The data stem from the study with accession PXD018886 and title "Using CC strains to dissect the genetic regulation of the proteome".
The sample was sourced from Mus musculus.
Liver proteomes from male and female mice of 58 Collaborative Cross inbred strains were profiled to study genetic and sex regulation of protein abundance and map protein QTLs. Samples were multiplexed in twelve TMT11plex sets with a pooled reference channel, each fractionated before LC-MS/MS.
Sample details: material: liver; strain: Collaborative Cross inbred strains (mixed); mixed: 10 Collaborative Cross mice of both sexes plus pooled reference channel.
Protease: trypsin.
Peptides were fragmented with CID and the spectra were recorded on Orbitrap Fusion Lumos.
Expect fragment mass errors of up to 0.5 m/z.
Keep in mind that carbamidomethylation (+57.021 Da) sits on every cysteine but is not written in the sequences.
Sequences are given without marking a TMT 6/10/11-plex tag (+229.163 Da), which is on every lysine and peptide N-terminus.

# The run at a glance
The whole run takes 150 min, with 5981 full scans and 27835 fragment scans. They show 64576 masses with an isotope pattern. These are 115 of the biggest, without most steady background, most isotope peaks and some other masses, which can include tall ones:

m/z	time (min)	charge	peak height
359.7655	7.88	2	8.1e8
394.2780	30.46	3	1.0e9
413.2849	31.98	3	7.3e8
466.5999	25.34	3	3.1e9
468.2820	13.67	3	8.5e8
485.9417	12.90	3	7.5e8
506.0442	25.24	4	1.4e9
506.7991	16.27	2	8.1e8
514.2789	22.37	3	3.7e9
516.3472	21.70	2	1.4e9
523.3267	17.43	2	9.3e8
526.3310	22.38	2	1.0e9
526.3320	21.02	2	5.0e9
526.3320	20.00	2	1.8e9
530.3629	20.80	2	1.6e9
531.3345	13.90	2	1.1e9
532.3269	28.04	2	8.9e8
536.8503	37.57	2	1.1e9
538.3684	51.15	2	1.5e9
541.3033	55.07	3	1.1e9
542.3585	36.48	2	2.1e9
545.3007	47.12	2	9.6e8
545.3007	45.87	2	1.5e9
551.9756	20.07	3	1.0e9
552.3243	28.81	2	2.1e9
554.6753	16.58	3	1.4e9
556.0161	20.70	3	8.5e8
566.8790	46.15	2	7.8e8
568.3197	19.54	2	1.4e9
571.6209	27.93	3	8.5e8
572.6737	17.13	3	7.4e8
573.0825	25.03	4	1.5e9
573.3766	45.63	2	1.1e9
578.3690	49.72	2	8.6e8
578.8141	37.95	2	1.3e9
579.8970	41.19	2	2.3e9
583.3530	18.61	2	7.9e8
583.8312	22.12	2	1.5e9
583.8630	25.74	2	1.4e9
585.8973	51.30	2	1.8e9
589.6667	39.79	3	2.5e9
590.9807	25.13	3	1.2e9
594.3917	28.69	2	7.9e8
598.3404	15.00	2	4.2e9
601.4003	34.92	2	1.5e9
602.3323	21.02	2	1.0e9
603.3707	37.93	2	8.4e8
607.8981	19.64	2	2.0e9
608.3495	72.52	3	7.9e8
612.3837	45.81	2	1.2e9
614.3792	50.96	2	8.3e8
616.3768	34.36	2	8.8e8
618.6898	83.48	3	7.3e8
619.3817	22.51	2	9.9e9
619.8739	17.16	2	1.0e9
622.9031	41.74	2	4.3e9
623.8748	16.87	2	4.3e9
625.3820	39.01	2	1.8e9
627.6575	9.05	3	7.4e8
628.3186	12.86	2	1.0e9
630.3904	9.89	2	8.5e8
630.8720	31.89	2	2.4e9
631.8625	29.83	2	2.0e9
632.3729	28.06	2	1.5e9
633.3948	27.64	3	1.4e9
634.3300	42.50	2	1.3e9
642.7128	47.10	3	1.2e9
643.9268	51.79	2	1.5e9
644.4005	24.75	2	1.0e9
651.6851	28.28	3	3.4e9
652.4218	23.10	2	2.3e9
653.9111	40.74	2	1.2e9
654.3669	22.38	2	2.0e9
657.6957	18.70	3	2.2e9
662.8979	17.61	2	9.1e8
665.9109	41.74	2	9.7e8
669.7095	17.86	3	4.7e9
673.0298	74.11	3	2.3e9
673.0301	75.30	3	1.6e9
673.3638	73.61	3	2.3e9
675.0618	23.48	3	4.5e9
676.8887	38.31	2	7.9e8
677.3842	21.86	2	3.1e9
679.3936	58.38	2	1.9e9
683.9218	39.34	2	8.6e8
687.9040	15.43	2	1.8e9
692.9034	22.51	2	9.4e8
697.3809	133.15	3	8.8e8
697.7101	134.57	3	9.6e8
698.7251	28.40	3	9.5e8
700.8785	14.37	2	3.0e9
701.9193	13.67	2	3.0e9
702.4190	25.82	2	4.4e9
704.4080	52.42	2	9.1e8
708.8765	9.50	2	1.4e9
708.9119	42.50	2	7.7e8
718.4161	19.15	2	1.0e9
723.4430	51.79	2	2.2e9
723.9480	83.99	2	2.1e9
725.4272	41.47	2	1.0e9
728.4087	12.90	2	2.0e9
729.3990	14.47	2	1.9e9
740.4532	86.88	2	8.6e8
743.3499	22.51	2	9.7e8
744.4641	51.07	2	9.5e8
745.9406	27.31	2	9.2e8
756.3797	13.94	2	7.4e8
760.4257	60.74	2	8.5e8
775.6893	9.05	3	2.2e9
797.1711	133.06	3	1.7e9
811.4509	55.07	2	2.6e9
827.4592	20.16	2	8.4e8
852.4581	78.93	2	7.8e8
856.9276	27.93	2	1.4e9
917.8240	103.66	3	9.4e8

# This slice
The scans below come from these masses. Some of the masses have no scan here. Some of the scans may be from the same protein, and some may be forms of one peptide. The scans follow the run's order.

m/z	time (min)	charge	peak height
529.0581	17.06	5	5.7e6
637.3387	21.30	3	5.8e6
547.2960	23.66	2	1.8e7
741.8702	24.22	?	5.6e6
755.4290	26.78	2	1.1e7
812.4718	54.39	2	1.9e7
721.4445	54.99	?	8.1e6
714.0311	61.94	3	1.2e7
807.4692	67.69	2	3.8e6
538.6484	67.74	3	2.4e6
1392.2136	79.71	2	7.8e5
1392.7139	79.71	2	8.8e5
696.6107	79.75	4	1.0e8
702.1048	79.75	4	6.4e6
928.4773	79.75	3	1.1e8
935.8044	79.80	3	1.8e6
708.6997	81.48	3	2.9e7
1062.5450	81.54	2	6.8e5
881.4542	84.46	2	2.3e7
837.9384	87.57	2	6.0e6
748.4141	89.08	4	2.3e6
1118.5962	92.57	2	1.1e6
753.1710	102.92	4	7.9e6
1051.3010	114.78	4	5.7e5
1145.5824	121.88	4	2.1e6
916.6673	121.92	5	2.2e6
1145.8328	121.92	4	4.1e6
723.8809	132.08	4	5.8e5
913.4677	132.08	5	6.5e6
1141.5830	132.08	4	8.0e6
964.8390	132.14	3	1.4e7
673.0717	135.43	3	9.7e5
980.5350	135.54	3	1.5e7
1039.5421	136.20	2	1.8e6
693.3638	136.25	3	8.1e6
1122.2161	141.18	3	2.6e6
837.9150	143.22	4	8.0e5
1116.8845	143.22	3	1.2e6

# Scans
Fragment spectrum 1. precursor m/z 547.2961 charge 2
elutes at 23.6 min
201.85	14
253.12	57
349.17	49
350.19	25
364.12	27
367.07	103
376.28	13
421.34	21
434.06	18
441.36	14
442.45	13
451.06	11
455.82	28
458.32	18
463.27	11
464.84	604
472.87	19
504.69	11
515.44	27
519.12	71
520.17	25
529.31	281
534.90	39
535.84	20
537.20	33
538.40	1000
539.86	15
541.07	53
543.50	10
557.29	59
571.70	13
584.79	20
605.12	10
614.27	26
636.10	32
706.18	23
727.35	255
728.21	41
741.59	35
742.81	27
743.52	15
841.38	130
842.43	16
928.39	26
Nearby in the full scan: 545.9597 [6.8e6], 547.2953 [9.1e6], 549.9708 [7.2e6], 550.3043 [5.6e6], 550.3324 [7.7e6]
Sequence: GGNVGINSF
Estimated confidence: secure
Could also be: -
Protein: Fatty acid synthase (Fasn, P19096)
Annotation: 253.12 is y2; 349.17 is y3-H2O; 367.07 is y3; 519.12 is y5-H2O; 529.31 is a4; 537.20 is y5; 538.40 is prec-H2O²⁺; 557.29 is b4; 614.27 is b5; 727.35 is b6; 728.21 is b6 iso1; 841.38 is b7; 842.43 is b7 iso1; 928.39 is b8

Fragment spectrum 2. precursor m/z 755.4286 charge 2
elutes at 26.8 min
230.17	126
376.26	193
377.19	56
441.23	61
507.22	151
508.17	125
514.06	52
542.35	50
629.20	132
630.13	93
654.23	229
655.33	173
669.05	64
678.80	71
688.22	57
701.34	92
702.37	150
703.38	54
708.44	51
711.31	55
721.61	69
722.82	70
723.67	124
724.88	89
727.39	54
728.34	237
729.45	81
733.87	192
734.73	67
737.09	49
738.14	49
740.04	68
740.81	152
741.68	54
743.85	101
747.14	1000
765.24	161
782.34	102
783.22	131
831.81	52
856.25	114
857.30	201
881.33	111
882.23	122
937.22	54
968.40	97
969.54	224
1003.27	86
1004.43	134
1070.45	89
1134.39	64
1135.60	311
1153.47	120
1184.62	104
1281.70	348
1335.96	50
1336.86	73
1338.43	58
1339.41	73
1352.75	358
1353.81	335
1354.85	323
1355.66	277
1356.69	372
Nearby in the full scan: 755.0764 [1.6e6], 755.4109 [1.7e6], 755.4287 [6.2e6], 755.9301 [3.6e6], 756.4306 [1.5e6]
Sequence: PNTSVQFMK
Estimated confidence: secure
Could also be: -
Protein: Fatty acid synthase (Fasn, P19096)
Annotation: 376.26 is y1; 377.19 is y1 iso1; 441.23 is b2; 507.22 is y2; 514.06 is a3; 542.35 is b3; 629.20 is b4; 654.23 is y3; 711.31 is b5-NH3; 728.34 is b5; 729.45 is b5 iso1; 747.14 is prec-NH3²⁺; 765.24 is y4-NH3; 782.34 is y4; 856.25 is b6; 881.33 is y5; 968.40 is y6; 1003.27 is b7; 1134.39 is b8

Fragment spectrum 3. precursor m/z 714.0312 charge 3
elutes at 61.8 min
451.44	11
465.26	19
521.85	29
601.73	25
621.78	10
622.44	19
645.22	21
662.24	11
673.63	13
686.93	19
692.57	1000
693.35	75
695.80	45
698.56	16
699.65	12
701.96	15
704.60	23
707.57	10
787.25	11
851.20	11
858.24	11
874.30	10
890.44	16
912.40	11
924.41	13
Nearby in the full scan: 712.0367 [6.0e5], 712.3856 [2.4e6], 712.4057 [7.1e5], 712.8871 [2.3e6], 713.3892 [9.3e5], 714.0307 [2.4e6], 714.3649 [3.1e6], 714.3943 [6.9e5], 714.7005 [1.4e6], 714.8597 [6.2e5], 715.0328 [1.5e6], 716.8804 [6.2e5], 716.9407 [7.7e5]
Sequence: RPLWFICSGM(+15.99)GTQWR
Estimated confidence: probable
Could also be: -
Protein: Fatty acid synthase (Fasn, P19096)
Annotation: 521.85 is b6²⁺; 601.73 is b7²⁺; 645.22 is b8²⁺

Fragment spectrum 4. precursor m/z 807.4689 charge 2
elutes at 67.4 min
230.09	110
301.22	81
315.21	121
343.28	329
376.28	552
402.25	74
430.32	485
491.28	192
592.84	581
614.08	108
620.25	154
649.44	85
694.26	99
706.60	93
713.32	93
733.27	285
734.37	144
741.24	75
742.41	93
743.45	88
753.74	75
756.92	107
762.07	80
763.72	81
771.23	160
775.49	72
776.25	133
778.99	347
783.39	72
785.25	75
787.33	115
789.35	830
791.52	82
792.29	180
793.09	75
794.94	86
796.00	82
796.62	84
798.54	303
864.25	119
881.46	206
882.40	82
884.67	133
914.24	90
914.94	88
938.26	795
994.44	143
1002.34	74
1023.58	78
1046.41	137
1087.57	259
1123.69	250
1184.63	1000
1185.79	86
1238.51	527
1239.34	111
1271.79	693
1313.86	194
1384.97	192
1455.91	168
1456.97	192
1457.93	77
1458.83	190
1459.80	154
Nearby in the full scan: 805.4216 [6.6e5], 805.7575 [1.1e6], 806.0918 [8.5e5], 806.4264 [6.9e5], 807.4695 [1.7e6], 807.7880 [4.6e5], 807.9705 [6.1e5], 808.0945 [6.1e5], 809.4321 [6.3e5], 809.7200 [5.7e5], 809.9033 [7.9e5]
Sequence: ISPPWALEDK
Estimated confidence: secure
Could also be: -
Protein: Pleckstrin homology domain-containing family A member 6 (Plekha6, Q7TQG1)
Annotation: 315.21 is a1; 343.28 is b1; 376.28 is y1; 402.25 is a2; 430.32 is b2; 491.28 is y2; 592.84 is y8²⁺; 620.25 is y3; 733.27 is y4; 734.37 is y4 iso1; 787.33 is y5-NH3; 798.54 is prec-H2O²⁺; 881.46 is b6; 882.40 is b6 iso1; 994.44 is b7; 1087.57 is y7; 1123.69 is b8; 1184.63 is y8; 1185.79 is y8 iso1; 1238.51 is b9; 1239.34 is b9 iso1; 1271.79 is y9

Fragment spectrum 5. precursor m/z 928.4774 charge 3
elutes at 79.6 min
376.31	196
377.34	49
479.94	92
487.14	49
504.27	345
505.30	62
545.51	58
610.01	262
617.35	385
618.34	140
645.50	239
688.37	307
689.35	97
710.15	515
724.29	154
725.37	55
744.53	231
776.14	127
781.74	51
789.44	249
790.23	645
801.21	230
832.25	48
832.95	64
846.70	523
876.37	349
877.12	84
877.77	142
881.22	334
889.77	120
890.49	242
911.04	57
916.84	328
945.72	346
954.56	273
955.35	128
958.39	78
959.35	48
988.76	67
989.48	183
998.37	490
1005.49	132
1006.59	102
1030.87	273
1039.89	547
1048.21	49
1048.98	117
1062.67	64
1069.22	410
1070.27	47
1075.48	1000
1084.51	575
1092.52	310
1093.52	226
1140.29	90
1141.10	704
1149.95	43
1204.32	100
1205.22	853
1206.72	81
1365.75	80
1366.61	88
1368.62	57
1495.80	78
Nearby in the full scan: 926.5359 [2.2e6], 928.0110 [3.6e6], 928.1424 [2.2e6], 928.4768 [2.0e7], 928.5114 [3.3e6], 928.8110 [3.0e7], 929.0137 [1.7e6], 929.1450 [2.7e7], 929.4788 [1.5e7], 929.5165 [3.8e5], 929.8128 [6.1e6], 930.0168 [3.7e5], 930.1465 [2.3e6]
Sequence: FVFTPHMEAECLSESTALQK
Estimated confidence: secure
Could also be: -
Protein: Fatty acid synthase (Fasn, P19096)
Annotation: 376.31 is y1; 377.34 is y1 iso1; 479.94 is b6²⁺; 487.14 is y2-NH3; 504.27 is y2; 505.30 is y2 iso1; 545.51 is b7²⁺; 610.01 is b8²⁺; 617.35 is y3; 618.34 is y3 iso1; 645.50 is b9²⁺; 688.37 is y4; 689.35 is y4 iso1; 710.15 is b10²⁺; 724.29 is b4; 725.37 is b4 iso1; 789.44 is y5; 790.23 is b11²⁺; 846.70 is b12²⁺; 876.37 is y6; 889.77 is b13²⁺; 954.56 is b14²⁺; 958.39 is b6; 959.35 is b6 iso1; 998.37 is b15²⁺; 1005.49 is y7; 1006.59 is y7 iso1; 1030.87 is y16²⁺; 1048.98 is b16²⁺; 1092.52 is y8; 1093.52 is y8 iso1; 1140.29 is b18²⁺; 1204.32 is y19²⁺ or b19²⁺; 1365.75 is y10

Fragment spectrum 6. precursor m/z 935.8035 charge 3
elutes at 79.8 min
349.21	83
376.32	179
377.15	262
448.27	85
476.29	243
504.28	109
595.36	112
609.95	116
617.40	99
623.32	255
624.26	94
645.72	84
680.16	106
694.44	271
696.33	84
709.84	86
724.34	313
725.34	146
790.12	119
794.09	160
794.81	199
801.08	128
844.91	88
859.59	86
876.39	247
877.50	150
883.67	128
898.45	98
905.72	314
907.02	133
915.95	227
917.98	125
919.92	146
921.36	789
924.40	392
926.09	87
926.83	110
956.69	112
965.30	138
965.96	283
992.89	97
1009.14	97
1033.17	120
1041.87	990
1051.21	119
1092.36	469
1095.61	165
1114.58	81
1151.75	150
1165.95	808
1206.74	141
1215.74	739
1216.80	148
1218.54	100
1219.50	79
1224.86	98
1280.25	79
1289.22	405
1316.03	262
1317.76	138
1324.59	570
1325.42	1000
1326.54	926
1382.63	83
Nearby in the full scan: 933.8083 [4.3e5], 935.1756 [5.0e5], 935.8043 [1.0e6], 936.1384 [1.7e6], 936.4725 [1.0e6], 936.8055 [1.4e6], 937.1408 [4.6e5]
Against scan 5, the neutral mass is about 21.98 Da heavier. The peaks in common include scan 5's b4, b8²⁺, b10²⁺, b11²⁺, y1, y2, y3 and y6. Shifted by that mass, divided by the ion's charge: that scan's b14²⁺ to 965.30, b15²⁺ to 1009.14, b18²⁺ to 1151.75, y8 to 1114.58, y16²⁺ to 1041.87.
Sequence: FVFTPHMEAECLSESTALQK + a sodium ion in place of a proton (+21.982 Da) (site open)
Estimated confidence: probable
Could also be: -
Protein: Fatty acid synthase (Fasn, P19096)
Annotation: 349.21 is a1; 376.32 is y1; 377.15 is b1; 448.27 is a2; 476.29 is b2; 504.28 is y2; 595.36 is a3; 609.95 is b8²⁺; 617.40 is y3; 623.32 is b3; 624.26 is b3 iso1; 694.44 is y10²⁺; 696.33 is a4; 709.84 is b10²⁺; 724.34 is b4; 725.34 is b4 iso1; 790.12 is b11²⁺; 794.81 is y12²⁺; 876.39 is y6; 877.50 is y6 iso1; 924.40 is y14²⁺; 965.30 is b14²⁺; 992.89 is y15²⁺; 1009.14 is b15²⁺; 1041.87 is y16²⁺; 1092.36 is y17²⁺; 1114.58 is y8; 1151.75 is b18²⁺; 1165.95 is y18²⁺; 1215.74 is b19²⁺; 1218.54 is b8; 1219.50 is b8 iso1

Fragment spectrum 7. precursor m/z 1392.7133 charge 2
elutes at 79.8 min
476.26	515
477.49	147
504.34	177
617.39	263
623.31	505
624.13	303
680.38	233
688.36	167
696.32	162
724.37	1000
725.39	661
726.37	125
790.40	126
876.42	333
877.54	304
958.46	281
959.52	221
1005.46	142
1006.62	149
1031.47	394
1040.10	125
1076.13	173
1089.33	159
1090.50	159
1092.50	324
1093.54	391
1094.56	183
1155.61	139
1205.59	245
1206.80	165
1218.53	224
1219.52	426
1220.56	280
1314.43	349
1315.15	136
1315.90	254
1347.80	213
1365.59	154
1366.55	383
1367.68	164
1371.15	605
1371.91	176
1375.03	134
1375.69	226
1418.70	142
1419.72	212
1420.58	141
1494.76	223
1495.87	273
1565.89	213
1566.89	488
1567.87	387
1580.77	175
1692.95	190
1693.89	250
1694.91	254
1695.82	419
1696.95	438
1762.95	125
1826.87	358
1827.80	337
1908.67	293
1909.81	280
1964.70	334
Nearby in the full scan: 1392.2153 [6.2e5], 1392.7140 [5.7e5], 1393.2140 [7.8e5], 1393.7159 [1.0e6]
Sequence: FVFTPHMEAECLSESTALQK with an M+1 precursor
Estimated confidence: secure
Could also be: -
Protein: Fatty acid synthase (Fasn, P19096)
Annotation: 476.26 is b2; 504.34 is y2; 617.39 is y3; 623.31 is b3; 688.36 is y4; 696.32 is a4; 724.37 is b4; 876.42 is y6; 958.46 is b6; 959.52 is b6 iso1; 1005.46 is y7; 1092.50 is y8; 1205.59 is y9; 1218.53 is b8; 1365.59 is y10; 1418.70 is b10; 1494.76 is y11; 1565.89 is y12

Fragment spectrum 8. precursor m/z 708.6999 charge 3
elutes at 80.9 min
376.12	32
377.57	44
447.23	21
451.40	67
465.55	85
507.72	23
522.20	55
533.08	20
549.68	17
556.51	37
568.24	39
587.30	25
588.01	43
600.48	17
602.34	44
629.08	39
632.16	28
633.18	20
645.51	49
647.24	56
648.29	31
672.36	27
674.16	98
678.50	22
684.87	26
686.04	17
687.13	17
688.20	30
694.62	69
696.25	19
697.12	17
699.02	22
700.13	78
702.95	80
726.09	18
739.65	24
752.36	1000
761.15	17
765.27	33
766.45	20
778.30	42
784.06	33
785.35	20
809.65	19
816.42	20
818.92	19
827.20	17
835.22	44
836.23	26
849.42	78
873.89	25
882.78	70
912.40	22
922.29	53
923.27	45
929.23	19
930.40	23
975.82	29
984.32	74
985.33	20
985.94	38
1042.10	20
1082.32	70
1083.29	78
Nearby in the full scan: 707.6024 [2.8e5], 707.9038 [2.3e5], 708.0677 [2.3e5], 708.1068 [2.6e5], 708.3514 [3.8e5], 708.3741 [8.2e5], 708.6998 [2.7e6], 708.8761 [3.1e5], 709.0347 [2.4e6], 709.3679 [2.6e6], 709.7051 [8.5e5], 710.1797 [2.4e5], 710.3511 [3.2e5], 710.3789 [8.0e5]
Sequence: RPLWFICSGMGTQWR
Estimated confidence: secure
Could also be: -
Protein: Fatty acid synthase (Fasn, P19096)
Annotation: 465.55 is b5²⁺; 647.24 is y5; 648.29 is y5 iso1; 674.16 is b9²⁺; 778.30 is y6; 835.22 is y7; 836.23 is y7 iso1; 912.40 is b5-NH3; 922.29 is y8; 1082.32 is y9

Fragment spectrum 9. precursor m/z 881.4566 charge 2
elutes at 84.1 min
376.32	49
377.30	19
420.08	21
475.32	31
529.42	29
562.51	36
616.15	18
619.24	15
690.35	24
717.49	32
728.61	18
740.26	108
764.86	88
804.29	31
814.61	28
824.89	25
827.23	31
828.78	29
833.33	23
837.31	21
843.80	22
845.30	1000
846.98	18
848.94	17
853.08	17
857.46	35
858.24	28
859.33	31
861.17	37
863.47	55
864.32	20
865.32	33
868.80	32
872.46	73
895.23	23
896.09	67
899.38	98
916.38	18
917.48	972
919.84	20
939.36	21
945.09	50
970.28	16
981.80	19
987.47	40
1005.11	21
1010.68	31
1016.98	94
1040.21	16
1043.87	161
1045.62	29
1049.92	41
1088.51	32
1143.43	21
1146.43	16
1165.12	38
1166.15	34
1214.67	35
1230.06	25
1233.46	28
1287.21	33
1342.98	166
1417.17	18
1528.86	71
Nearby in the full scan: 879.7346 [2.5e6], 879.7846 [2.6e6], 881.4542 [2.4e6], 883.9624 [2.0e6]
Sequence: WLSTSIPEAQWQS
Estimated confidence: secure
Could also be: -
Protein: Fatty acid synthase (Fasn, P19096)
Annotation: 420.08 is y3; 529.42 is b2; 619.24 is y5; 717.49 is b4; 804.29 is b5; 827.23 is y7-H2O; 845.30 is y7; 872.46 is prec-H2O²⁺; 899.38 is b6-H2O; 917.48 is b6; 1045.62 is y9; 1214.67 is b9; 1233.46 is y11; 1342.98 is b10; 1528.86 is b11

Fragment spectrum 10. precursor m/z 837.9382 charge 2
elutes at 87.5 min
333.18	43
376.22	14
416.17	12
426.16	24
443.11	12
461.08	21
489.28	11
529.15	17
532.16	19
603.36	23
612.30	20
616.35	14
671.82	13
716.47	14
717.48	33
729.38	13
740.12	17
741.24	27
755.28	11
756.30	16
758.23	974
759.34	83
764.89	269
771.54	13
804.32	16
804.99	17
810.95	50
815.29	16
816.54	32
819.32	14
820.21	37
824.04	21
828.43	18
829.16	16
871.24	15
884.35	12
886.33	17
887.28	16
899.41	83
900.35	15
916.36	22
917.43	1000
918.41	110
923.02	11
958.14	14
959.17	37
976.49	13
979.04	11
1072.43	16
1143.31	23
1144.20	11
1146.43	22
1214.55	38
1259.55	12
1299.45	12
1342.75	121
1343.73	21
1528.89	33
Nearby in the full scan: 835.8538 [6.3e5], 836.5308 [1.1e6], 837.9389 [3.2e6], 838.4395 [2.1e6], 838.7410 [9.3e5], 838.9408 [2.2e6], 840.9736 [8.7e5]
Against scan 9, this peptide measures about 87.04 Da lighter. The peaks in common include that scan's b4, b6, b9, b10 and b11. Moved by the same mass: that scan's y3 to 333.18 (y2 here), y7 to 758.23 (y6 here), y11 to 1146.43 (y10 here).
Sequence: WLSTSIPEAQWQ
Estimated confidence: secure
Could also be: -
Protein: Fatty acid synthase (Fasn, P19096)
Annotation: 333.18 is y2; 461.08 is y3; 717.48 is b4; 741.24 is y6-NH3; 758.23 is y6; 759.34 is y6 iso1; 899.41 is b6-H2O; 900.35 is b6-H2O iso1; 917.43 is b6; 918.41 is b6 iso1; 1143.31 is b8; 1144.20 is b8 iso1; 1146.43 is y10; 1214.55 is b9; 1342.75 is b10; 1343.73 is b10 iso1; 1528.89 is b11

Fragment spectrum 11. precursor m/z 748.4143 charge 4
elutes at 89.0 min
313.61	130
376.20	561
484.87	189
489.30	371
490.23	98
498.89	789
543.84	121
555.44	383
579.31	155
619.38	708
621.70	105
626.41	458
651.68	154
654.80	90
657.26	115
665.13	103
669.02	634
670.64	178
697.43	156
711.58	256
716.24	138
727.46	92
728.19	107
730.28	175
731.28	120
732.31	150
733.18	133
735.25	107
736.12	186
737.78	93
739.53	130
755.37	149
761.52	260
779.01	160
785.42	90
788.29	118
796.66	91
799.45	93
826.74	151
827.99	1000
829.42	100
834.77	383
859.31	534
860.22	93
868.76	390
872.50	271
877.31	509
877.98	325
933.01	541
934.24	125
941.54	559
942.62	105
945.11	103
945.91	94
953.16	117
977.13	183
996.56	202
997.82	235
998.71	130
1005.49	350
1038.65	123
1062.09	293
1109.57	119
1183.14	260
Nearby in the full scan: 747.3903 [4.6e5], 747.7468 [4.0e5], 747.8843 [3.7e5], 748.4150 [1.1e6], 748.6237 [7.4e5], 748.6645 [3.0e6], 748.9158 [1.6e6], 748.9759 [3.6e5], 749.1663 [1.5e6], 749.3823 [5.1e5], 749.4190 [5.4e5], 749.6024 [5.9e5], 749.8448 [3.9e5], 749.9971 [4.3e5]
Sequence: LQGEMAHIQVGQMTQAGLLEHLK
Estimated confidence: secure
Could also be: -
Protein: Golgin subfamily A member 3 (Golga3, P55937)
Annotation: 376.20 is y1; 489.30 is y2; 490.23 is y2 iso1; 498.89 is b7²⁺; 555.44 is b8²⁺ or y8²⁺; 619.38 is b9²⁺ or y9²⁺; 626.41 is y3; 657.26 is b4; 669.02 is b10²⁺; 697.43 is b11²⁺; 711.58 is y17³⁺; 735.25 is y11²⁺ or y18³⁺; 755.37 is y4; 761.52 is b12²⁺; 779.01 is y19³⁺; 788.29 is b5; 799.45 is y12²⁺; 827.99 is y13²⁺; 859.31 is b6; 860.22 is b6 iso1; 877.31 is b14²⁺ or y14²⁺; 941.54 is y15²⁺ or b15²⁺; 977.13 is b16²⁺; 996.56 is b7; 1005.49 is b17²⁺; 1038.65 is y7; 1062.09 is b18²⁺; 1109.57 is y8 or b8; 1183.14 is b20²⁺

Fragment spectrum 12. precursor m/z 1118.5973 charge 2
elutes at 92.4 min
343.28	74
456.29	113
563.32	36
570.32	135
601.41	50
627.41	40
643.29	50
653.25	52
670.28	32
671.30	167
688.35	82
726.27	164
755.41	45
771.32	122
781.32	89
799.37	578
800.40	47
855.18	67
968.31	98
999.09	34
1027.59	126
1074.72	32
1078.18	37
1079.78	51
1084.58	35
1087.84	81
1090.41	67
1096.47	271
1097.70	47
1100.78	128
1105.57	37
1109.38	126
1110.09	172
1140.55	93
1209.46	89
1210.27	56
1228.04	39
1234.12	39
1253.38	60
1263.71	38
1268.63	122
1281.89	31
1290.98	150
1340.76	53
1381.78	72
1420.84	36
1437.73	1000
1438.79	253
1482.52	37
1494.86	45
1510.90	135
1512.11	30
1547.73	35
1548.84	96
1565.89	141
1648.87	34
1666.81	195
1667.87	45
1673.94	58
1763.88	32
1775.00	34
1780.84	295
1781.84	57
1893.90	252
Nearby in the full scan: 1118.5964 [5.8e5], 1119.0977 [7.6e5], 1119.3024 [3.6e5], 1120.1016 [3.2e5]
Sequence: LLNTQPMLQLEYTATDR
Estimated confidence: secure
Could also be: -
Protein: Fatty acid synthase (Fasn, P19096)
Annotation: 343.28 is b1; 456.29 is b2; 563.32 is y5; 570.32 is b3; 643.29 is a4; 653.25 is b4-H2O; 671.30 is b4; 726.27 is y6; 771.32 is a5; 781.32 is b5-H2O; 799.37 is b5; 800.40 is b5 iso1; 855.18 is y7; 968.31 is y8; 1027.59 is b7; 1096.47 is y9; 1109.38 is prec-H2O²⁺; 1140.55 is b8; 1209.46 is y10; 1210.27 is y10 iso1; 1268.63 is b9; 1340.76 is y11; 1381.78 is b10; 1437.73 is y12; 1438.79 is y12 iso1; 1510.90 is b11; 1547.73 is y13-H2O; 1565.89 is y13; 1648.87 is y14-H2O; 1666.81 is y14; 1667.87 is y14 iso1; 1673.94 is b12; 1763.88 is y15-NH3; 1775.00 is b13; 1780.84 is y15; 1781.84 is y15 iso1; 1893.90 is y16

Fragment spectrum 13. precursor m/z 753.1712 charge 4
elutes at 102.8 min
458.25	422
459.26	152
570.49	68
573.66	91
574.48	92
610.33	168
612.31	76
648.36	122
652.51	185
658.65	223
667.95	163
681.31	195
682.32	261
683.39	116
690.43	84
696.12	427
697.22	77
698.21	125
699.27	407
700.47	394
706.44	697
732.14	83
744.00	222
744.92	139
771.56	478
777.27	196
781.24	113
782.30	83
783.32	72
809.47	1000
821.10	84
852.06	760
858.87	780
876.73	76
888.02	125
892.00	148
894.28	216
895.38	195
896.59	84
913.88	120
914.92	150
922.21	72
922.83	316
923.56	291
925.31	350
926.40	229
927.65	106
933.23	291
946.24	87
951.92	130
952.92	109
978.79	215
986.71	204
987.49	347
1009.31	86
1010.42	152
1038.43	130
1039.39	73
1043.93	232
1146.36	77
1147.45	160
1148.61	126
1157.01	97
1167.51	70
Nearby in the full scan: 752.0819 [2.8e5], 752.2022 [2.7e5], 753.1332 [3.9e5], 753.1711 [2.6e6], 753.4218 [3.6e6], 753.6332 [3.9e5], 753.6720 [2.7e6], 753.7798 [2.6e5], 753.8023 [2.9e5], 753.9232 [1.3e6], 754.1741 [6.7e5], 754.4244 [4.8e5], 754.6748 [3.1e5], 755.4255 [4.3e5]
Sequence: LDPGSPELQQVLKHDLVMNVYR
Estimated confidence: secure
Could also be: -
Protein: Fatty acid synthase (Fasn, P19096)
Annotation: 458.25 is b2; 459.26 is b2 iso1; 612.31 is b4; 681.31 is b5-H2O; 682.32 is y5; 683.39 is y5 iso1; 699.27 is b5; 781.24 is y6; 858.87 is y12²⁺; 894.28 is y7; 922.83 is y13²⁺; 923.56 is b13-H2O²⁺; 925.31 is b7; 926.40 is b7 iso1; 986.71 is y14²⁺; 1009.31 is y8; 1038.43 is b8; 1039.39 is b8 iso1; 1146.36 is y9

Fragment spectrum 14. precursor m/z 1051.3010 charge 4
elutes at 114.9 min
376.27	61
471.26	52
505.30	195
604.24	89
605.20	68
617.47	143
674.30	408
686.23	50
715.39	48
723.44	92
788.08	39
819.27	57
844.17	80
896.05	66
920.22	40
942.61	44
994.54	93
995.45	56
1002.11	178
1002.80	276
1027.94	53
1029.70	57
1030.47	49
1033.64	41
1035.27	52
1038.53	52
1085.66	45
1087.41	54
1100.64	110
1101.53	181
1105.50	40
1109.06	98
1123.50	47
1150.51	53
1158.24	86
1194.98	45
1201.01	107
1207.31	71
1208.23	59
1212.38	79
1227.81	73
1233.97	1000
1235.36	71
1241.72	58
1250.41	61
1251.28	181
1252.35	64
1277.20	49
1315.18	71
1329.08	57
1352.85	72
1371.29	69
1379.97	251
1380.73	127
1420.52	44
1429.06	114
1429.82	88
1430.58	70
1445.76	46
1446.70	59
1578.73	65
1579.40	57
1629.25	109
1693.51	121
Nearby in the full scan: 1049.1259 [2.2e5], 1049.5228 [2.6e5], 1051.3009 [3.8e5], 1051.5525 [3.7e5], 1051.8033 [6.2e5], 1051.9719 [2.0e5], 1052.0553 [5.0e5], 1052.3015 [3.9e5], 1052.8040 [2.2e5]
Sequence: LQSQM(+15.99)SGQQLVEQSNVVLSTLWESHVTQSQVEK
Estimated confidence: secure
Could also be: -
Protein: Bifunctional coenzyme A synthase (Coasy, Q9DBL7)
Annotation: 376.27 is y1; 471.26 is b2; 505.30 is y2; 604.24 is y3; 617.47 is b9²⁺; 674.30 is b10²⁺; 715.39 is y4-NH3; 723.44 is b11²⁺; 819.27 is y5; 844.17 is y12²⁺; 994.54 is y15²⁺; 1002.11 is b16²⁺; 1100.64 is y17²⁺; 1105.50 is b8; 1207.31 is y19²⁺; 1241.72 is y20-H2O²⁺; 1429.06 is y23²⁺; 1445.76 is b11

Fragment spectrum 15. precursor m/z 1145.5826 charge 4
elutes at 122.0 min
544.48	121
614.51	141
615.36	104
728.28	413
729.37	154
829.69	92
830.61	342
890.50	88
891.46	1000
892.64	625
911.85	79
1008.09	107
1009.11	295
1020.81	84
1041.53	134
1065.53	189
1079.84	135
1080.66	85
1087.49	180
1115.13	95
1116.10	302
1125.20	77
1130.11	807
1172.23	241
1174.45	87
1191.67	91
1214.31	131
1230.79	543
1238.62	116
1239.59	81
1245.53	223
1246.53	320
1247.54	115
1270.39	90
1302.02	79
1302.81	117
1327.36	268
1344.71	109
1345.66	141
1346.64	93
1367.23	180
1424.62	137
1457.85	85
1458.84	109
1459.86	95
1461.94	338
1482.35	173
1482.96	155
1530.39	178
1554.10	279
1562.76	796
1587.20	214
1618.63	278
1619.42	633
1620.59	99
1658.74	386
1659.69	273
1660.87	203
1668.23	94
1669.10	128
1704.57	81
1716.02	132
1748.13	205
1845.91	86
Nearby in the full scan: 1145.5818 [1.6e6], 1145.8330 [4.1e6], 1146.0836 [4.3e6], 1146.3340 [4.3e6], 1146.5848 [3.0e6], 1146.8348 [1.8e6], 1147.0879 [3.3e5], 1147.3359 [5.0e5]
Sequence: ALSGGLYPVSAVLCDDEIM(+15.99)LTIKPGEHGSTYGGNPLGCR
Estimated confidence: probable
Could also be: -
Protein: Ornithine aminotransferase, mitochondrial (Oat, P29758)
Annotation: 728.28 is b6; 729.37 is b6 iso1; 830.61 is y8 or y21³⁺; 891.46 is b7; 892.64 is b7 iso1; 911.85 is y23³⁺; 1041.53 is y26³⁺; 1087.49 is b9; 1172.23 is y20²⁺; 1174.45 is b10; 1238.62 is y12; 1239.59 is y12 iso1; 1245.53 is b11 or y21²⁺; 1302.02 is y22²⁺; 1344.71 is b12; 1424.62 is y24²⁺; 1457.85 is b13; 1618.63 is y27²⁺; 1658.74 is y16; 1659.69 is y16 iso1; 1668.23 is y28²⁺

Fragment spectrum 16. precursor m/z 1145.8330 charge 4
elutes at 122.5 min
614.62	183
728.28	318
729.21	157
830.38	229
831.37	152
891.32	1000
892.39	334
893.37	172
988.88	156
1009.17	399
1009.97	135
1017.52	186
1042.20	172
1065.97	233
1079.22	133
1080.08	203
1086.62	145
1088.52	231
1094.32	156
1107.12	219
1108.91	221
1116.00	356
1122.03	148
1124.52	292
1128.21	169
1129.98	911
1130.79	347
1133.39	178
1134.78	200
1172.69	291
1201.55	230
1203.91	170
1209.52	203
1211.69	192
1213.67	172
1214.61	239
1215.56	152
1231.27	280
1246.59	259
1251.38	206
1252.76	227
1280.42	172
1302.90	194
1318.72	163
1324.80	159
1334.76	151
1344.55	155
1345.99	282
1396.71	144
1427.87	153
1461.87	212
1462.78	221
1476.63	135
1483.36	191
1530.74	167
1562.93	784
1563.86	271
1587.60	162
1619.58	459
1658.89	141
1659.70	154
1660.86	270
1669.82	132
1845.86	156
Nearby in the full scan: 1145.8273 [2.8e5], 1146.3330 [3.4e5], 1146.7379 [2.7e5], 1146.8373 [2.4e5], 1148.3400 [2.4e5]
Sequence: ALSGGLYPVSAVLCDDEIM(+15.99)LTIKPGEHGSTYGGNPLGCR with an M+1 precursor
Estimated confidence: uncertain
Could also be: ALSGGLYPVSAVLCDDEIM(+15.99)LTIKPGEHGSTYGGN(+0.98)PLGCR (outside chance)
The extra dalton could be deamidation or an isotope peak.
Protein: Ornithine aminotransferase, mitochondrial (Oat, P29758), if the peptide is right
Annotation (first sequence): 728.28 is b6; 729.21 is b6 iso1; 830.38 is y8; 831.37 is y8 iso1; 891.32 is b7; 892.39 is b7 iso1; 1079.22 is y27³⁺; 1094.32 is y10; 1116.00 is y19²⁺; 1129.98 is y29-H2O³⁺; 1344.55 is b12; 1396.71 is b36³⁺

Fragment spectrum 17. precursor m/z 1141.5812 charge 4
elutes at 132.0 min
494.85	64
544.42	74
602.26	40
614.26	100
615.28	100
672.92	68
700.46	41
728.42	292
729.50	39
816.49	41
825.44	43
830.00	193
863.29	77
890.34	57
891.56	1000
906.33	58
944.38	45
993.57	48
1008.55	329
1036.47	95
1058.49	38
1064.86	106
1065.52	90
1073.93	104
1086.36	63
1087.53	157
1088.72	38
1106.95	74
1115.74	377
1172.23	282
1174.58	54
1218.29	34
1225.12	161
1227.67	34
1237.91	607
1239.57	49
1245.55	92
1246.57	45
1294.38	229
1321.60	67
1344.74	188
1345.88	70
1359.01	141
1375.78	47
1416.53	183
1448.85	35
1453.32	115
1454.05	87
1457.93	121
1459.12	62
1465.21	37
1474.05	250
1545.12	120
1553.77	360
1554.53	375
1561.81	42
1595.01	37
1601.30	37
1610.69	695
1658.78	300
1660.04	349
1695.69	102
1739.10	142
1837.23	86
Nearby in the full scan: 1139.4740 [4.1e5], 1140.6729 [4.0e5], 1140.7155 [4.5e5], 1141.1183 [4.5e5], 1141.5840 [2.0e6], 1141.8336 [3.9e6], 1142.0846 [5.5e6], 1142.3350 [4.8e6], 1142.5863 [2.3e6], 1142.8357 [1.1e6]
Relative to scan 15, this peptide measures about 16.01 Da lighter. Shared peaks include scan 15's b6, b7, b9, b10, b12, b13, y16 and y20²⁺. Moved by the same mass, divided by the ion's charge: scan 15's y22²⁺ to 1294.38, y23³⁺ to 906.33, y24²⁺ to 1416.53, y26³⁺ to 1036.47, y27²⁺ to 1610.69.
Sequence: ALSGGLYPVSAVLCDDEIMLTIKPGEHGSTYGGNPLGCR
Estimated confidence: secure
Could also be: -
Protein: Ornithine aminotransferase, mitochondrial (Oat, P29758)
Annotation: 602.26 is y5; 615.28 is b5; 700.46 is a6; 728.42 is b6; 729.50 is b6 iso1; 830.00 is y16²⁺; 891.56 is b7; 906.33 is y23³⁺; 993.57 is y9; 1008.55 is y17²⁺; 1036.47 is y26³⁺; 1065.52 is y18²⁺; 1073.93 is y27³⁺; 1087.53 is b9; 1088.72 is b9 iso1; 1115.74 is y19²⁺; 1172.23 is y20²⁺; 1174.58 is b10; 1218.29 is b21²⁺; 1225.12 is y32³⁺; 1227.67 is b11-H2O; 1237.91 is y21²⁺; 1245.55 is b11 or b31³⁺; 1294.38 is y22²⁺; 1344.74 is b12; 1345.88 is b12 iso1; 1359.01 is y23²⁺; 1375.78 is y13; 1416.53 is y24²⁺; 1453.32 is b23²⁺; 1457.93 is b13; 1459.12 is b13 iso1; 1474.05 is y25²⁺; 1545.12 is y26-H2O²⁺ or y26-NH3²⁺; 1553.77 is y26²⁺; 1561.81 is y15; 1595.01 is b26²⁺; 1601.30 is y27-H2O²⁺; 1610.69 is y27²⁺; 1658.78 is y16; 1660.04 is y28²⁺; 1695.69 is y29²⁺; 1739.10 is y30²⁺; 1837.23 is y32²⁺

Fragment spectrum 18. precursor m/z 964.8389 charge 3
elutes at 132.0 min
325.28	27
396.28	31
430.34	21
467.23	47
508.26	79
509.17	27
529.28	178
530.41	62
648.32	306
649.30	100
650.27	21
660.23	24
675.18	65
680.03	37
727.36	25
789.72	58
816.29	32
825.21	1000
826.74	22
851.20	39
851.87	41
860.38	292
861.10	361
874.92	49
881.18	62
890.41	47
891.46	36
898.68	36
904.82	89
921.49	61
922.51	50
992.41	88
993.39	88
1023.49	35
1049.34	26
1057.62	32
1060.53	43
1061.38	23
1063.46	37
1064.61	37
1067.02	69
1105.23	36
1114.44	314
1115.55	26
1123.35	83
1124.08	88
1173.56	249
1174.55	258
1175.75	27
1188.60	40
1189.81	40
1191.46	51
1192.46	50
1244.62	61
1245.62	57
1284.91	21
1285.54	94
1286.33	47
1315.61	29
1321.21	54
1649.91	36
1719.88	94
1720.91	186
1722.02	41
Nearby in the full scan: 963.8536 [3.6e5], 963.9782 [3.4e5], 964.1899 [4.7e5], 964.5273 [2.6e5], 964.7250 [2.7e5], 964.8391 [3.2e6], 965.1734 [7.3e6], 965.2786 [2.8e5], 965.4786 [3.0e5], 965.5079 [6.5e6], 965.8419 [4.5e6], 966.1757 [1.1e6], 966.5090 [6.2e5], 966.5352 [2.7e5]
Sequence: LSVPTYGLQCTQAAPLDSIPNLAAY
Estimated confidence: probable
Could also be: -
Protein: Fatty acid synthase (Fasn, P19096)
Annotation: 430.34 is b2; 529.28 is b3; 530.41 is b3 iso1; 648.32 is y6; 649.30 is y6 iso1; 727.36 is b5; 825.21 is b13²⁺; 860.38 is b14²⁺; 890.41 is b6; 1057.62 is b18-H2O²⁺; 1060.53 is b8; 1061.38 is b8 iso1; 1114.44 is b19-H2O²⁺; 1123.35 is b19²⁺; 1173.56 is y11; 1188.60 is b9; 1244.62 is y12; 1245.62 is y12 iso1; 1285.54 is b22²⁺; 1315.61 is y13; 1719.88 is b14

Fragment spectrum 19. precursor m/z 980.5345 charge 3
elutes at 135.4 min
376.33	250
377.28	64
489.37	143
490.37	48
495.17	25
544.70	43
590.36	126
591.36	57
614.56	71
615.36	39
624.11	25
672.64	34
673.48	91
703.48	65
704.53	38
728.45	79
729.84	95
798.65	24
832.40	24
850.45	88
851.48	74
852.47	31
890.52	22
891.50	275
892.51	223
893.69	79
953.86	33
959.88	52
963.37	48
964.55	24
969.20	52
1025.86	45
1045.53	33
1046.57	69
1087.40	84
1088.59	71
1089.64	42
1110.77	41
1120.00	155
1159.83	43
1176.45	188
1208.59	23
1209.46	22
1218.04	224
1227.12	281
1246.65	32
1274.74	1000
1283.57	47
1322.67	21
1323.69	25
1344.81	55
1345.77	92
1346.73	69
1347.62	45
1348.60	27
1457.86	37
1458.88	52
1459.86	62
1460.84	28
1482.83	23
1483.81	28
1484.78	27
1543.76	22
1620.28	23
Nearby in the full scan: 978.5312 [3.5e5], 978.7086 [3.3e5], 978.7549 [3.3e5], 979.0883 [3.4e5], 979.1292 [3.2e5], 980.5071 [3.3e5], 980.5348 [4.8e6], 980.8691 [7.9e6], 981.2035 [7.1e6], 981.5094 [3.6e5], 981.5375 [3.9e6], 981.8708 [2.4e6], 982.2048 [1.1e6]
Relative to scan 15, this peptide measures about 1639.72 Da lighter. Recurring here: scan 15's b6, b7, b12 and b13. Moved by the same mass, divided by the ion's charge: scan 15's y27²⁺ to 798.65 (y11²⁺ here).
Sequence: ALSGGLYPVSAVLCDDEIM(+15.99)LTIK
Estimated confidence: secure
Could also be: -
Protein: Ornithine aminotransferase, mitochondrial (Oat, P29758)
Annotation: 376.33 is y1; 377.28 is y1 iso1; 489.37 is y2; 490.37 is y2 iso1; 590.36 is y3; 591.36 is y3 iso1; 703.48 is y4; 704.53 is y4 iso1; 728.45 is b6; 729.84 is b13²⁺; 798.65 is y11²⁺; 850.45 is y5; 891.50 is b7; 1045.53 is b18²⁺; 1322.67 is y9; 1344.81 is b12; 1457.86 is b13; 1482.83 is y10

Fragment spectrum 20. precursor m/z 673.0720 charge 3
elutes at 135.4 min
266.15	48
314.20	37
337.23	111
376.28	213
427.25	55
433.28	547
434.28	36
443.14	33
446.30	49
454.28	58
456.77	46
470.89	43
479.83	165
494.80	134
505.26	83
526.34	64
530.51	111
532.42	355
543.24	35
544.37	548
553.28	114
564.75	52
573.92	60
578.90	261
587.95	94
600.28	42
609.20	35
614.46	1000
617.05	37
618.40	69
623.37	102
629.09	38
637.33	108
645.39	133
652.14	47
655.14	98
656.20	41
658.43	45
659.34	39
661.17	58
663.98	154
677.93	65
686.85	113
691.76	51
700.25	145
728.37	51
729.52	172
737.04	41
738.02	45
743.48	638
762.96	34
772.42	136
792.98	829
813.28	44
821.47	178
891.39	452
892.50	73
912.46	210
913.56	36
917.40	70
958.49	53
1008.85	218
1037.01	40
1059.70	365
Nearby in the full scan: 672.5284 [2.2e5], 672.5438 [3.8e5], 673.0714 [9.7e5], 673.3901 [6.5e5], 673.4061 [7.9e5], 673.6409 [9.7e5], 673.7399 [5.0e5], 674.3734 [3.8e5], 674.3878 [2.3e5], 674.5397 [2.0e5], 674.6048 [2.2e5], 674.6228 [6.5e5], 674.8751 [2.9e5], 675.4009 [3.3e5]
Sequence: ILEDLVFPSEIVGK
Estimated confidence: secure
Could also be: -
Protein: Small ribosomal subunit protein eS7 (Rps7, P62082)
Annotation: 376.28 is y1; 433.28 is y2; 434.28 is y2 iso1; 479.83 is y7²⁺; 530.51 is b7²⁺; 532.42 is y3; 544.37 is y8-H2O²⁺; 553.28 is y8²⁺; 578.90 is b8²⁺; 645.39 is y4; 686.85 is b10²⁺; 700.25 is b4; 743.48 is b11²⁺; 772.42 is y12-H2O²⁺; 792.98 is b12²⁺; 821.47 is b13²⁺; 912.46 is b6; 913.56 is b6 iso1; 958.49 is y7; 1059.70 is b7

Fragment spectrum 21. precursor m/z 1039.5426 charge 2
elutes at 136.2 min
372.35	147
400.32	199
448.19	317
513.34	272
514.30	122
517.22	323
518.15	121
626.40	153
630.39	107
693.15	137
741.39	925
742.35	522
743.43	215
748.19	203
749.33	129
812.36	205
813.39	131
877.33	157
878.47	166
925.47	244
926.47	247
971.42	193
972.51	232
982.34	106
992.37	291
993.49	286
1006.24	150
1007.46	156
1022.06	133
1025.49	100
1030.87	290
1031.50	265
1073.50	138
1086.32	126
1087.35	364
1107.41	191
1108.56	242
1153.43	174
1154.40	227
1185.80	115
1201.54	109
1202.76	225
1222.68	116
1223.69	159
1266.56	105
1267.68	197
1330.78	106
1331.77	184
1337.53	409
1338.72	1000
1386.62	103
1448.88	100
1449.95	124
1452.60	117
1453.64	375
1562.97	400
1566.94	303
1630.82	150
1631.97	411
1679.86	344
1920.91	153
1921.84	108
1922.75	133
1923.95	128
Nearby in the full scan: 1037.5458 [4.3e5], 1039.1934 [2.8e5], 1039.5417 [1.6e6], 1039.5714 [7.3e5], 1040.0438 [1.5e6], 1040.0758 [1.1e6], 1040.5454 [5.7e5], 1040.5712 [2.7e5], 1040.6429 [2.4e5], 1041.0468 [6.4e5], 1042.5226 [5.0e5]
Sequence: GILLDALFEEANDSWR
Estimated confidence: secure
Could also be: -
Protein: Fatty acid synthase (Fasn, P19096)
Annotation: 372.35 is a2; 400.32 is b2; 448.19 is y3; 513.34 is b3; 514.30 is b3 iso1; 626.40 is b4; 741.39 is b5; 742.35 is b5 iso1; 748.19 is y6; 749.33 is y6 iso1; 812.36 is b6; 813.39 is b6 iso1; 877.33 is y7; 925.47 is b7; 1006.24 is y8; 1153.43 is y9; 1201.54 is b9; 1266.56 is y10; 1330.78 is b10; 1337.53 is y11; 1452.60 is y12; 1630.82 is b13

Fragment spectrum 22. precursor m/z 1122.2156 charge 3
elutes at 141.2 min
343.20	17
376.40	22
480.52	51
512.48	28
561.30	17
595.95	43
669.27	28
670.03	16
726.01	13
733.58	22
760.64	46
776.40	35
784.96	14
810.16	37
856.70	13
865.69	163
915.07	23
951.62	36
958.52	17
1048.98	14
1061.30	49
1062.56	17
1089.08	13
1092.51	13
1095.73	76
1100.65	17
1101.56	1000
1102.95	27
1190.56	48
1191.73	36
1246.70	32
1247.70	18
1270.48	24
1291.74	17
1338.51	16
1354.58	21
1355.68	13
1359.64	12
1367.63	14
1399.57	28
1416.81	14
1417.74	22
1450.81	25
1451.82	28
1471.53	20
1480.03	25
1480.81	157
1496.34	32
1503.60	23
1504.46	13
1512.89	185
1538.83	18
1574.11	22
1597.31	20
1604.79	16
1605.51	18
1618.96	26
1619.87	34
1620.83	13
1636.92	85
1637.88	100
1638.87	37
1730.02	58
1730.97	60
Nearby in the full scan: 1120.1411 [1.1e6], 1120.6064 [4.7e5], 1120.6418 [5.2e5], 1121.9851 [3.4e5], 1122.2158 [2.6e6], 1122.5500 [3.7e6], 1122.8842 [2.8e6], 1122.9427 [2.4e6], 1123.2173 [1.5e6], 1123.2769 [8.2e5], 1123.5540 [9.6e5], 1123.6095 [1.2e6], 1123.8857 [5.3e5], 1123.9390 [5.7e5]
Sequence: LPESENLQEFWANLIGGVDM(+15.99)VTDDDRR
Estimated confidence: uncertain
Could also be: -
Protein: Fatty acid synthase (Fasn, P19096), if the peptide is right
Annotation: 512.48 is y8²⁺

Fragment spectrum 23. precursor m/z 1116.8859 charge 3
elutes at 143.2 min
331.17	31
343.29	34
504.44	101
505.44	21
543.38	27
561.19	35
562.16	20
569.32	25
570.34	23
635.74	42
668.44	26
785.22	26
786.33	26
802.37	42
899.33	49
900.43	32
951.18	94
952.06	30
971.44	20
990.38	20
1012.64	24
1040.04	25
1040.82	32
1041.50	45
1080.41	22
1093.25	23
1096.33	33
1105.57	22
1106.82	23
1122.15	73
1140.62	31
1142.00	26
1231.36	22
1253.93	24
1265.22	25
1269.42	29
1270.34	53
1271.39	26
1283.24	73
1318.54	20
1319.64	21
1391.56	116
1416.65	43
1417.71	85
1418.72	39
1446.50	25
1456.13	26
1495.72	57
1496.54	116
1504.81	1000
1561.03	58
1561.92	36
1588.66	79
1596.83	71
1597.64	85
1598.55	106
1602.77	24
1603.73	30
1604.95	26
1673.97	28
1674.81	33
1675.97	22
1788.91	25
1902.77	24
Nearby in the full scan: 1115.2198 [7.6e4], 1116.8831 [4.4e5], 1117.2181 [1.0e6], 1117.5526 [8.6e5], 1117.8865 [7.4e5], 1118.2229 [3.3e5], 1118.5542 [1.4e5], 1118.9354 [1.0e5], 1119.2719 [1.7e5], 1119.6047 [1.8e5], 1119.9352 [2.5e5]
Sequence: LPESENLQEFWANLIGGVDMVTDDDRR
Estimated confidence: secure
Could also be: -
Protein: Fatty acid synthase (Fasn, P19096)
Annotation: 331.17 is y2; 343.29 is b1; 504.44 is y8²⁺; 561.19 is y4; 569.32 is b3; 668.44 is y12²⁺; 785.22 is b5; 899.33 is b6; 900.43 is b6 iso1; 951.18 is b14²⁺; 990.38 is y8-NH3; 1012.64 is b7; 1140.62 is b8; 1269.42 is b9; 1318.54 is y12-NH3; 1416.65 is b10; 1602.77 is b11; 1673.97 is b12; 1674.81 is b12 iso1

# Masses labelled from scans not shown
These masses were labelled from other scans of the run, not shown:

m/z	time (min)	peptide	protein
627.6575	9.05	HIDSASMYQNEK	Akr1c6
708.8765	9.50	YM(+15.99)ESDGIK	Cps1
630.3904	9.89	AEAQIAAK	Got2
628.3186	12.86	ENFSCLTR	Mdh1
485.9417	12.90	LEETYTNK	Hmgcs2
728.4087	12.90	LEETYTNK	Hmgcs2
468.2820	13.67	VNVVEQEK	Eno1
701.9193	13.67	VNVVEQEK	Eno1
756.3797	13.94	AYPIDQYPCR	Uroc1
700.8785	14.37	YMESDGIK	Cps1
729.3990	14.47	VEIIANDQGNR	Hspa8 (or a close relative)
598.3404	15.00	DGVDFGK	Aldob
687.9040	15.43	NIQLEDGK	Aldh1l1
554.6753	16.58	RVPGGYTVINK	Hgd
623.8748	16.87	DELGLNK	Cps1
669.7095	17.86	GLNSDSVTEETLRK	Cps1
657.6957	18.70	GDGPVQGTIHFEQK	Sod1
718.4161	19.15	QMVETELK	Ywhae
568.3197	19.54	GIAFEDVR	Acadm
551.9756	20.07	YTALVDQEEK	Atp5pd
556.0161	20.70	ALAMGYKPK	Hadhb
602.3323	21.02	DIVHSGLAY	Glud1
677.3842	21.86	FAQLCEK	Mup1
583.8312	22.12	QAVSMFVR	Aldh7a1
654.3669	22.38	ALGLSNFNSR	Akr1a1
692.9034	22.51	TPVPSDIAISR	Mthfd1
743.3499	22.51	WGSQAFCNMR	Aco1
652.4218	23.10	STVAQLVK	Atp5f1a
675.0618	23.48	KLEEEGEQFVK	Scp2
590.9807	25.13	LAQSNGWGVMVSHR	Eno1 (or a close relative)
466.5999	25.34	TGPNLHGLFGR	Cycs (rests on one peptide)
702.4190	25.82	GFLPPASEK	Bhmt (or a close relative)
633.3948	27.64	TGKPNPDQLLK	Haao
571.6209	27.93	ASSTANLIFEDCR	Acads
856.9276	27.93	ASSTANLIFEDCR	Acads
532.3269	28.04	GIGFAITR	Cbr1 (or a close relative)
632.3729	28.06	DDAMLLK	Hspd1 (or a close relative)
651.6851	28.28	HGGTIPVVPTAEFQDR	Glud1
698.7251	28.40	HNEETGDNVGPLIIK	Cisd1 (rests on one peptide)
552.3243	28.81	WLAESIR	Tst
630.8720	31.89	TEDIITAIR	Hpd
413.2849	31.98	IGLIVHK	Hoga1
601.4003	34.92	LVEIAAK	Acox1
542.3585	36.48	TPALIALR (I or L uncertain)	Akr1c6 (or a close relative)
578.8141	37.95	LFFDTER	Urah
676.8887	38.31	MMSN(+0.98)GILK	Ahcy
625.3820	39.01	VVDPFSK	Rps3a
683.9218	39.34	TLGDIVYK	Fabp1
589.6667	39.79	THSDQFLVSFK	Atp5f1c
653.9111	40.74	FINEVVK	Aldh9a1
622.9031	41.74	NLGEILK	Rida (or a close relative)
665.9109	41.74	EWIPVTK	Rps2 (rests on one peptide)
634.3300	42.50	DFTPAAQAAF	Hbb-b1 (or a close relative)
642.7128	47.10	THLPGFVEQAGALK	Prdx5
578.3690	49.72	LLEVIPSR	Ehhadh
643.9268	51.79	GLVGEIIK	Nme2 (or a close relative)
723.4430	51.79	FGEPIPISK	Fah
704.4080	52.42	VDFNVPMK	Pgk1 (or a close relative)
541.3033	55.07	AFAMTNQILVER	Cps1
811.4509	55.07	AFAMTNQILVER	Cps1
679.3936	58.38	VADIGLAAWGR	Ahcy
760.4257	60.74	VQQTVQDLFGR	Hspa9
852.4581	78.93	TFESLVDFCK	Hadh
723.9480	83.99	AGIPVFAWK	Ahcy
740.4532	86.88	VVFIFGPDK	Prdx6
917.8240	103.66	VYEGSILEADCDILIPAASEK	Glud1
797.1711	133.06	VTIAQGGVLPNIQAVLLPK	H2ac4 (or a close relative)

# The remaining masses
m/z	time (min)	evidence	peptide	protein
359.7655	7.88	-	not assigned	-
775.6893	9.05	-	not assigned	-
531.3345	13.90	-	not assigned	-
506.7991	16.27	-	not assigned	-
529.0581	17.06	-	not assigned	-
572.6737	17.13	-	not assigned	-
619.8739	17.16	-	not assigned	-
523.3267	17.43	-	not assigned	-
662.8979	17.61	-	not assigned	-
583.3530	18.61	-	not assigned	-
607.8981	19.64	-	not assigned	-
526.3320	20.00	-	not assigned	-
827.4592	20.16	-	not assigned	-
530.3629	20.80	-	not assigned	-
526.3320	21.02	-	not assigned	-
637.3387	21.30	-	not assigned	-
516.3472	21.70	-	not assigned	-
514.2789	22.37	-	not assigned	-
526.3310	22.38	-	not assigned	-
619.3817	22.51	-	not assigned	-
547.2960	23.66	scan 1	GGNVGINSF	Fasn
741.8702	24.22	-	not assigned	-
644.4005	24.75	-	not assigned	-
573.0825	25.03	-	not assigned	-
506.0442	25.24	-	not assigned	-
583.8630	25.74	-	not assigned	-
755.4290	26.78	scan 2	PNTSVQFMK	Fasn
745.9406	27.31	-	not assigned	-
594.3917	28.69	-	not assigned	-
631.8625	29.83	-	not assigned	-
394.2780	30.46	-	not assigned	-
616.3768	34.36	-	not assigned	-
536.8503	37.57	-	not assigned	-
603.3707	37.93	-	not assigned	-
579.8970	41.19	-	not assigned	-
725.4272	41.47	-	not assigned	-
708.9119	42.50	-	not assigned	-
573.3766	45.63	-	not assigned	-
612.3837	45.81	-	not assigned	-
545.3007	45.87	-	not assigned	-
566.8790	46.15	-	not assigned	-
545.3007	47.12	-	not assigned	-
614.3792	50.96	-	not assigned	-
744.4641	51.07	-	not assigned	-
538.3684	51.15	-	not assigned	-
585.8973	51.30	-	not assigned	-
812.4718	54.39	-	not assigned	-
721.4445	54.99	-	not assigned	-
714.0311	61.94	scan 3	RPLWFICSGM(+15.99)GTQWR	Fasn
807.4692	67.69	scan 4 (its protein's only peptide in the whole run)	ISPPWALEDK	Plekha6 (rests on one peptide)
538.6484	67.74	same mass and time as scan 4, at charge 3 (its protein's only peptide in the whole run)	ISPPWALEDK	Plekha6 (rests on one peptide)
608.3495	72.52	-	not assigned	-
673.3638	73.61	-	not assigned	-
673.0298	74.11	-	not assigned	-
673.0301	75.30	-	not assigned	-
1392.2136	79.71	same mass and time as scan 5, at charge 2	FVFTPHMEAECLSESTALQK	Fasn
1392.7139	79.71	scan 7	FVFTPHMEAECLSESTALQK with an M+1 precursor	Fasn
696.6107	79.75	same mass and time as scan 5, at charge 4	FVFTPHMEAECLSESTALQK	Fasn
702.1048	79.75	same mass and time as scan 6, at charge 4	FVFTPHMEAECLSESTALQK + a sodium ion in place of a proton (+21.982 Da) (site open)	Fasn
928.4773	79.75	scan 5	FVFTPHMEAECLSESTALQK	Fasn
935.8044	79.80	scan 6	FVFTPHMEAECLSESTALQK plus a sodium ion in place of a proton (+21.982 Da), site not determined	Fasn
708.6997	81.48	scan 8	RPLWFICSGMGTQWR	Fasn
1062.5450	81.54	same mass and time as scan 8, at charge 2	RPLWFICSGMGTQWR	Fasn
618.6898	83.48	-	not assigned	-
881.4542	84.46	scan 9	WLSTSIPEAQWQS	Fasn
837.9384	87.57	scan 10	WLSTSIPEAQWQ	Fasn
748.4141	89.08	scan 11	LQGEMAHIQVGQMTQAGLLEHLK	Golga3
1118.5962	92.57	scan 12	LLNTQPMLQLEYTATDR	Fasn
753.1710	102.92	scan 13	LDPGSPELQQVLKHDLVMNVYR	Fasn
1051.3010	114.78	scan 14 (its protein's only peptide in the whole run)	LQSQM(+15.99)SGQQLVEQSNVVLSTLWESHVTQSQVEK	Coasy (rests on one peptide)
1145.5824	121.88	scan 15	ALSGGLYPVSAVLCDDEIM(+15.99)LTIKPGEHGSTYGGNPLGCR	Oat
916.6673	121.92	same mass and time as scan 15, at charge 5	ALSGGLYPVSAVLCDDEIM(+15.99)LTIKPGEHGSTYGGNPLGCR	Oat
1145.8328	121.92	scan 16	ALSGGLYPVSAVLCDDEIM(+15.99)LTIKPGEHGSTYGGNPLGCR with an M+1 precursor (only a guess)	Oat, if the peptide is right
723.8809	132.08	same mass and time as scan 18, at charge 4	LSVPTYGLQCTQAAPLDSIPNLAAY	Fasn
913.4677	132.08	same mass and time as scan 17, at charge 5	ALSGGLYPVSAVLCDDEIMLTIKPGEHGSTYGGNPLGCR	Oat
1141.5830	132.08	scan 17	ALSGGLYPVSAVLCDDEIMLTIKPGEHGSTYGGNPLGCR	Oat
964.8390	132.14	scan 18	LSVPTYGLQCTQAAPLDSIPNLAAY	Fasn
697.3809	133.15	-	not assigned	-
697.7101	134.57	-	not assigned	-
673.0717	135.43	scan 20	ILEDLVFPSEIVGK	Rps7
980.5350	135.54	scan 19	ALSGGLYPVSAVLCDDEIM(+15.99)LTIK	Oat
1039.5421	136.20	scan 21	GILLDALFEEANDSWR	Fasn
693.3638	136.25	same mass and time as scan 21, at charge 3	GILLDALFEEANDSWR	Fasn
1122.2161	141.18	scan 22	LPESENLQEFWANLIGGVDM(+15.99)VTDDDRR (uncertain)	Fasn, if the peptide is right
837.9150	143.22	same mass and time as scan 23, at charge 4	LPESENLQEFWANLIGGVDMVTDDDRR	Fasn
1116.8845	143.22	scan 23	LPESENLQEFWANLIGGVDMVTDDDRR	Fasn

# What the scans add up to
- Scans 1, 2, 3, 5, 6, 7, 8, 9, 10, 12, 13, 18, 21 and 23: 11 peptides of Fatty acid synthase (Fasn, P19096). These scans cover residues 13-39, 194-202, 385-393, 490-504, 712-724, 1118-1137, 1254-1270, 1479-1500, 1786-1801 and 2257-2281 of its 2504 residues. Scan 22 may belong here too.
- Scans 15, 17 and 19: 2 peptides of Ornithine aminotransferase, mitochondrial (Oat, P29758). These scans cover residues 293-331 of its 439 residues. Scan 16 may belong here too.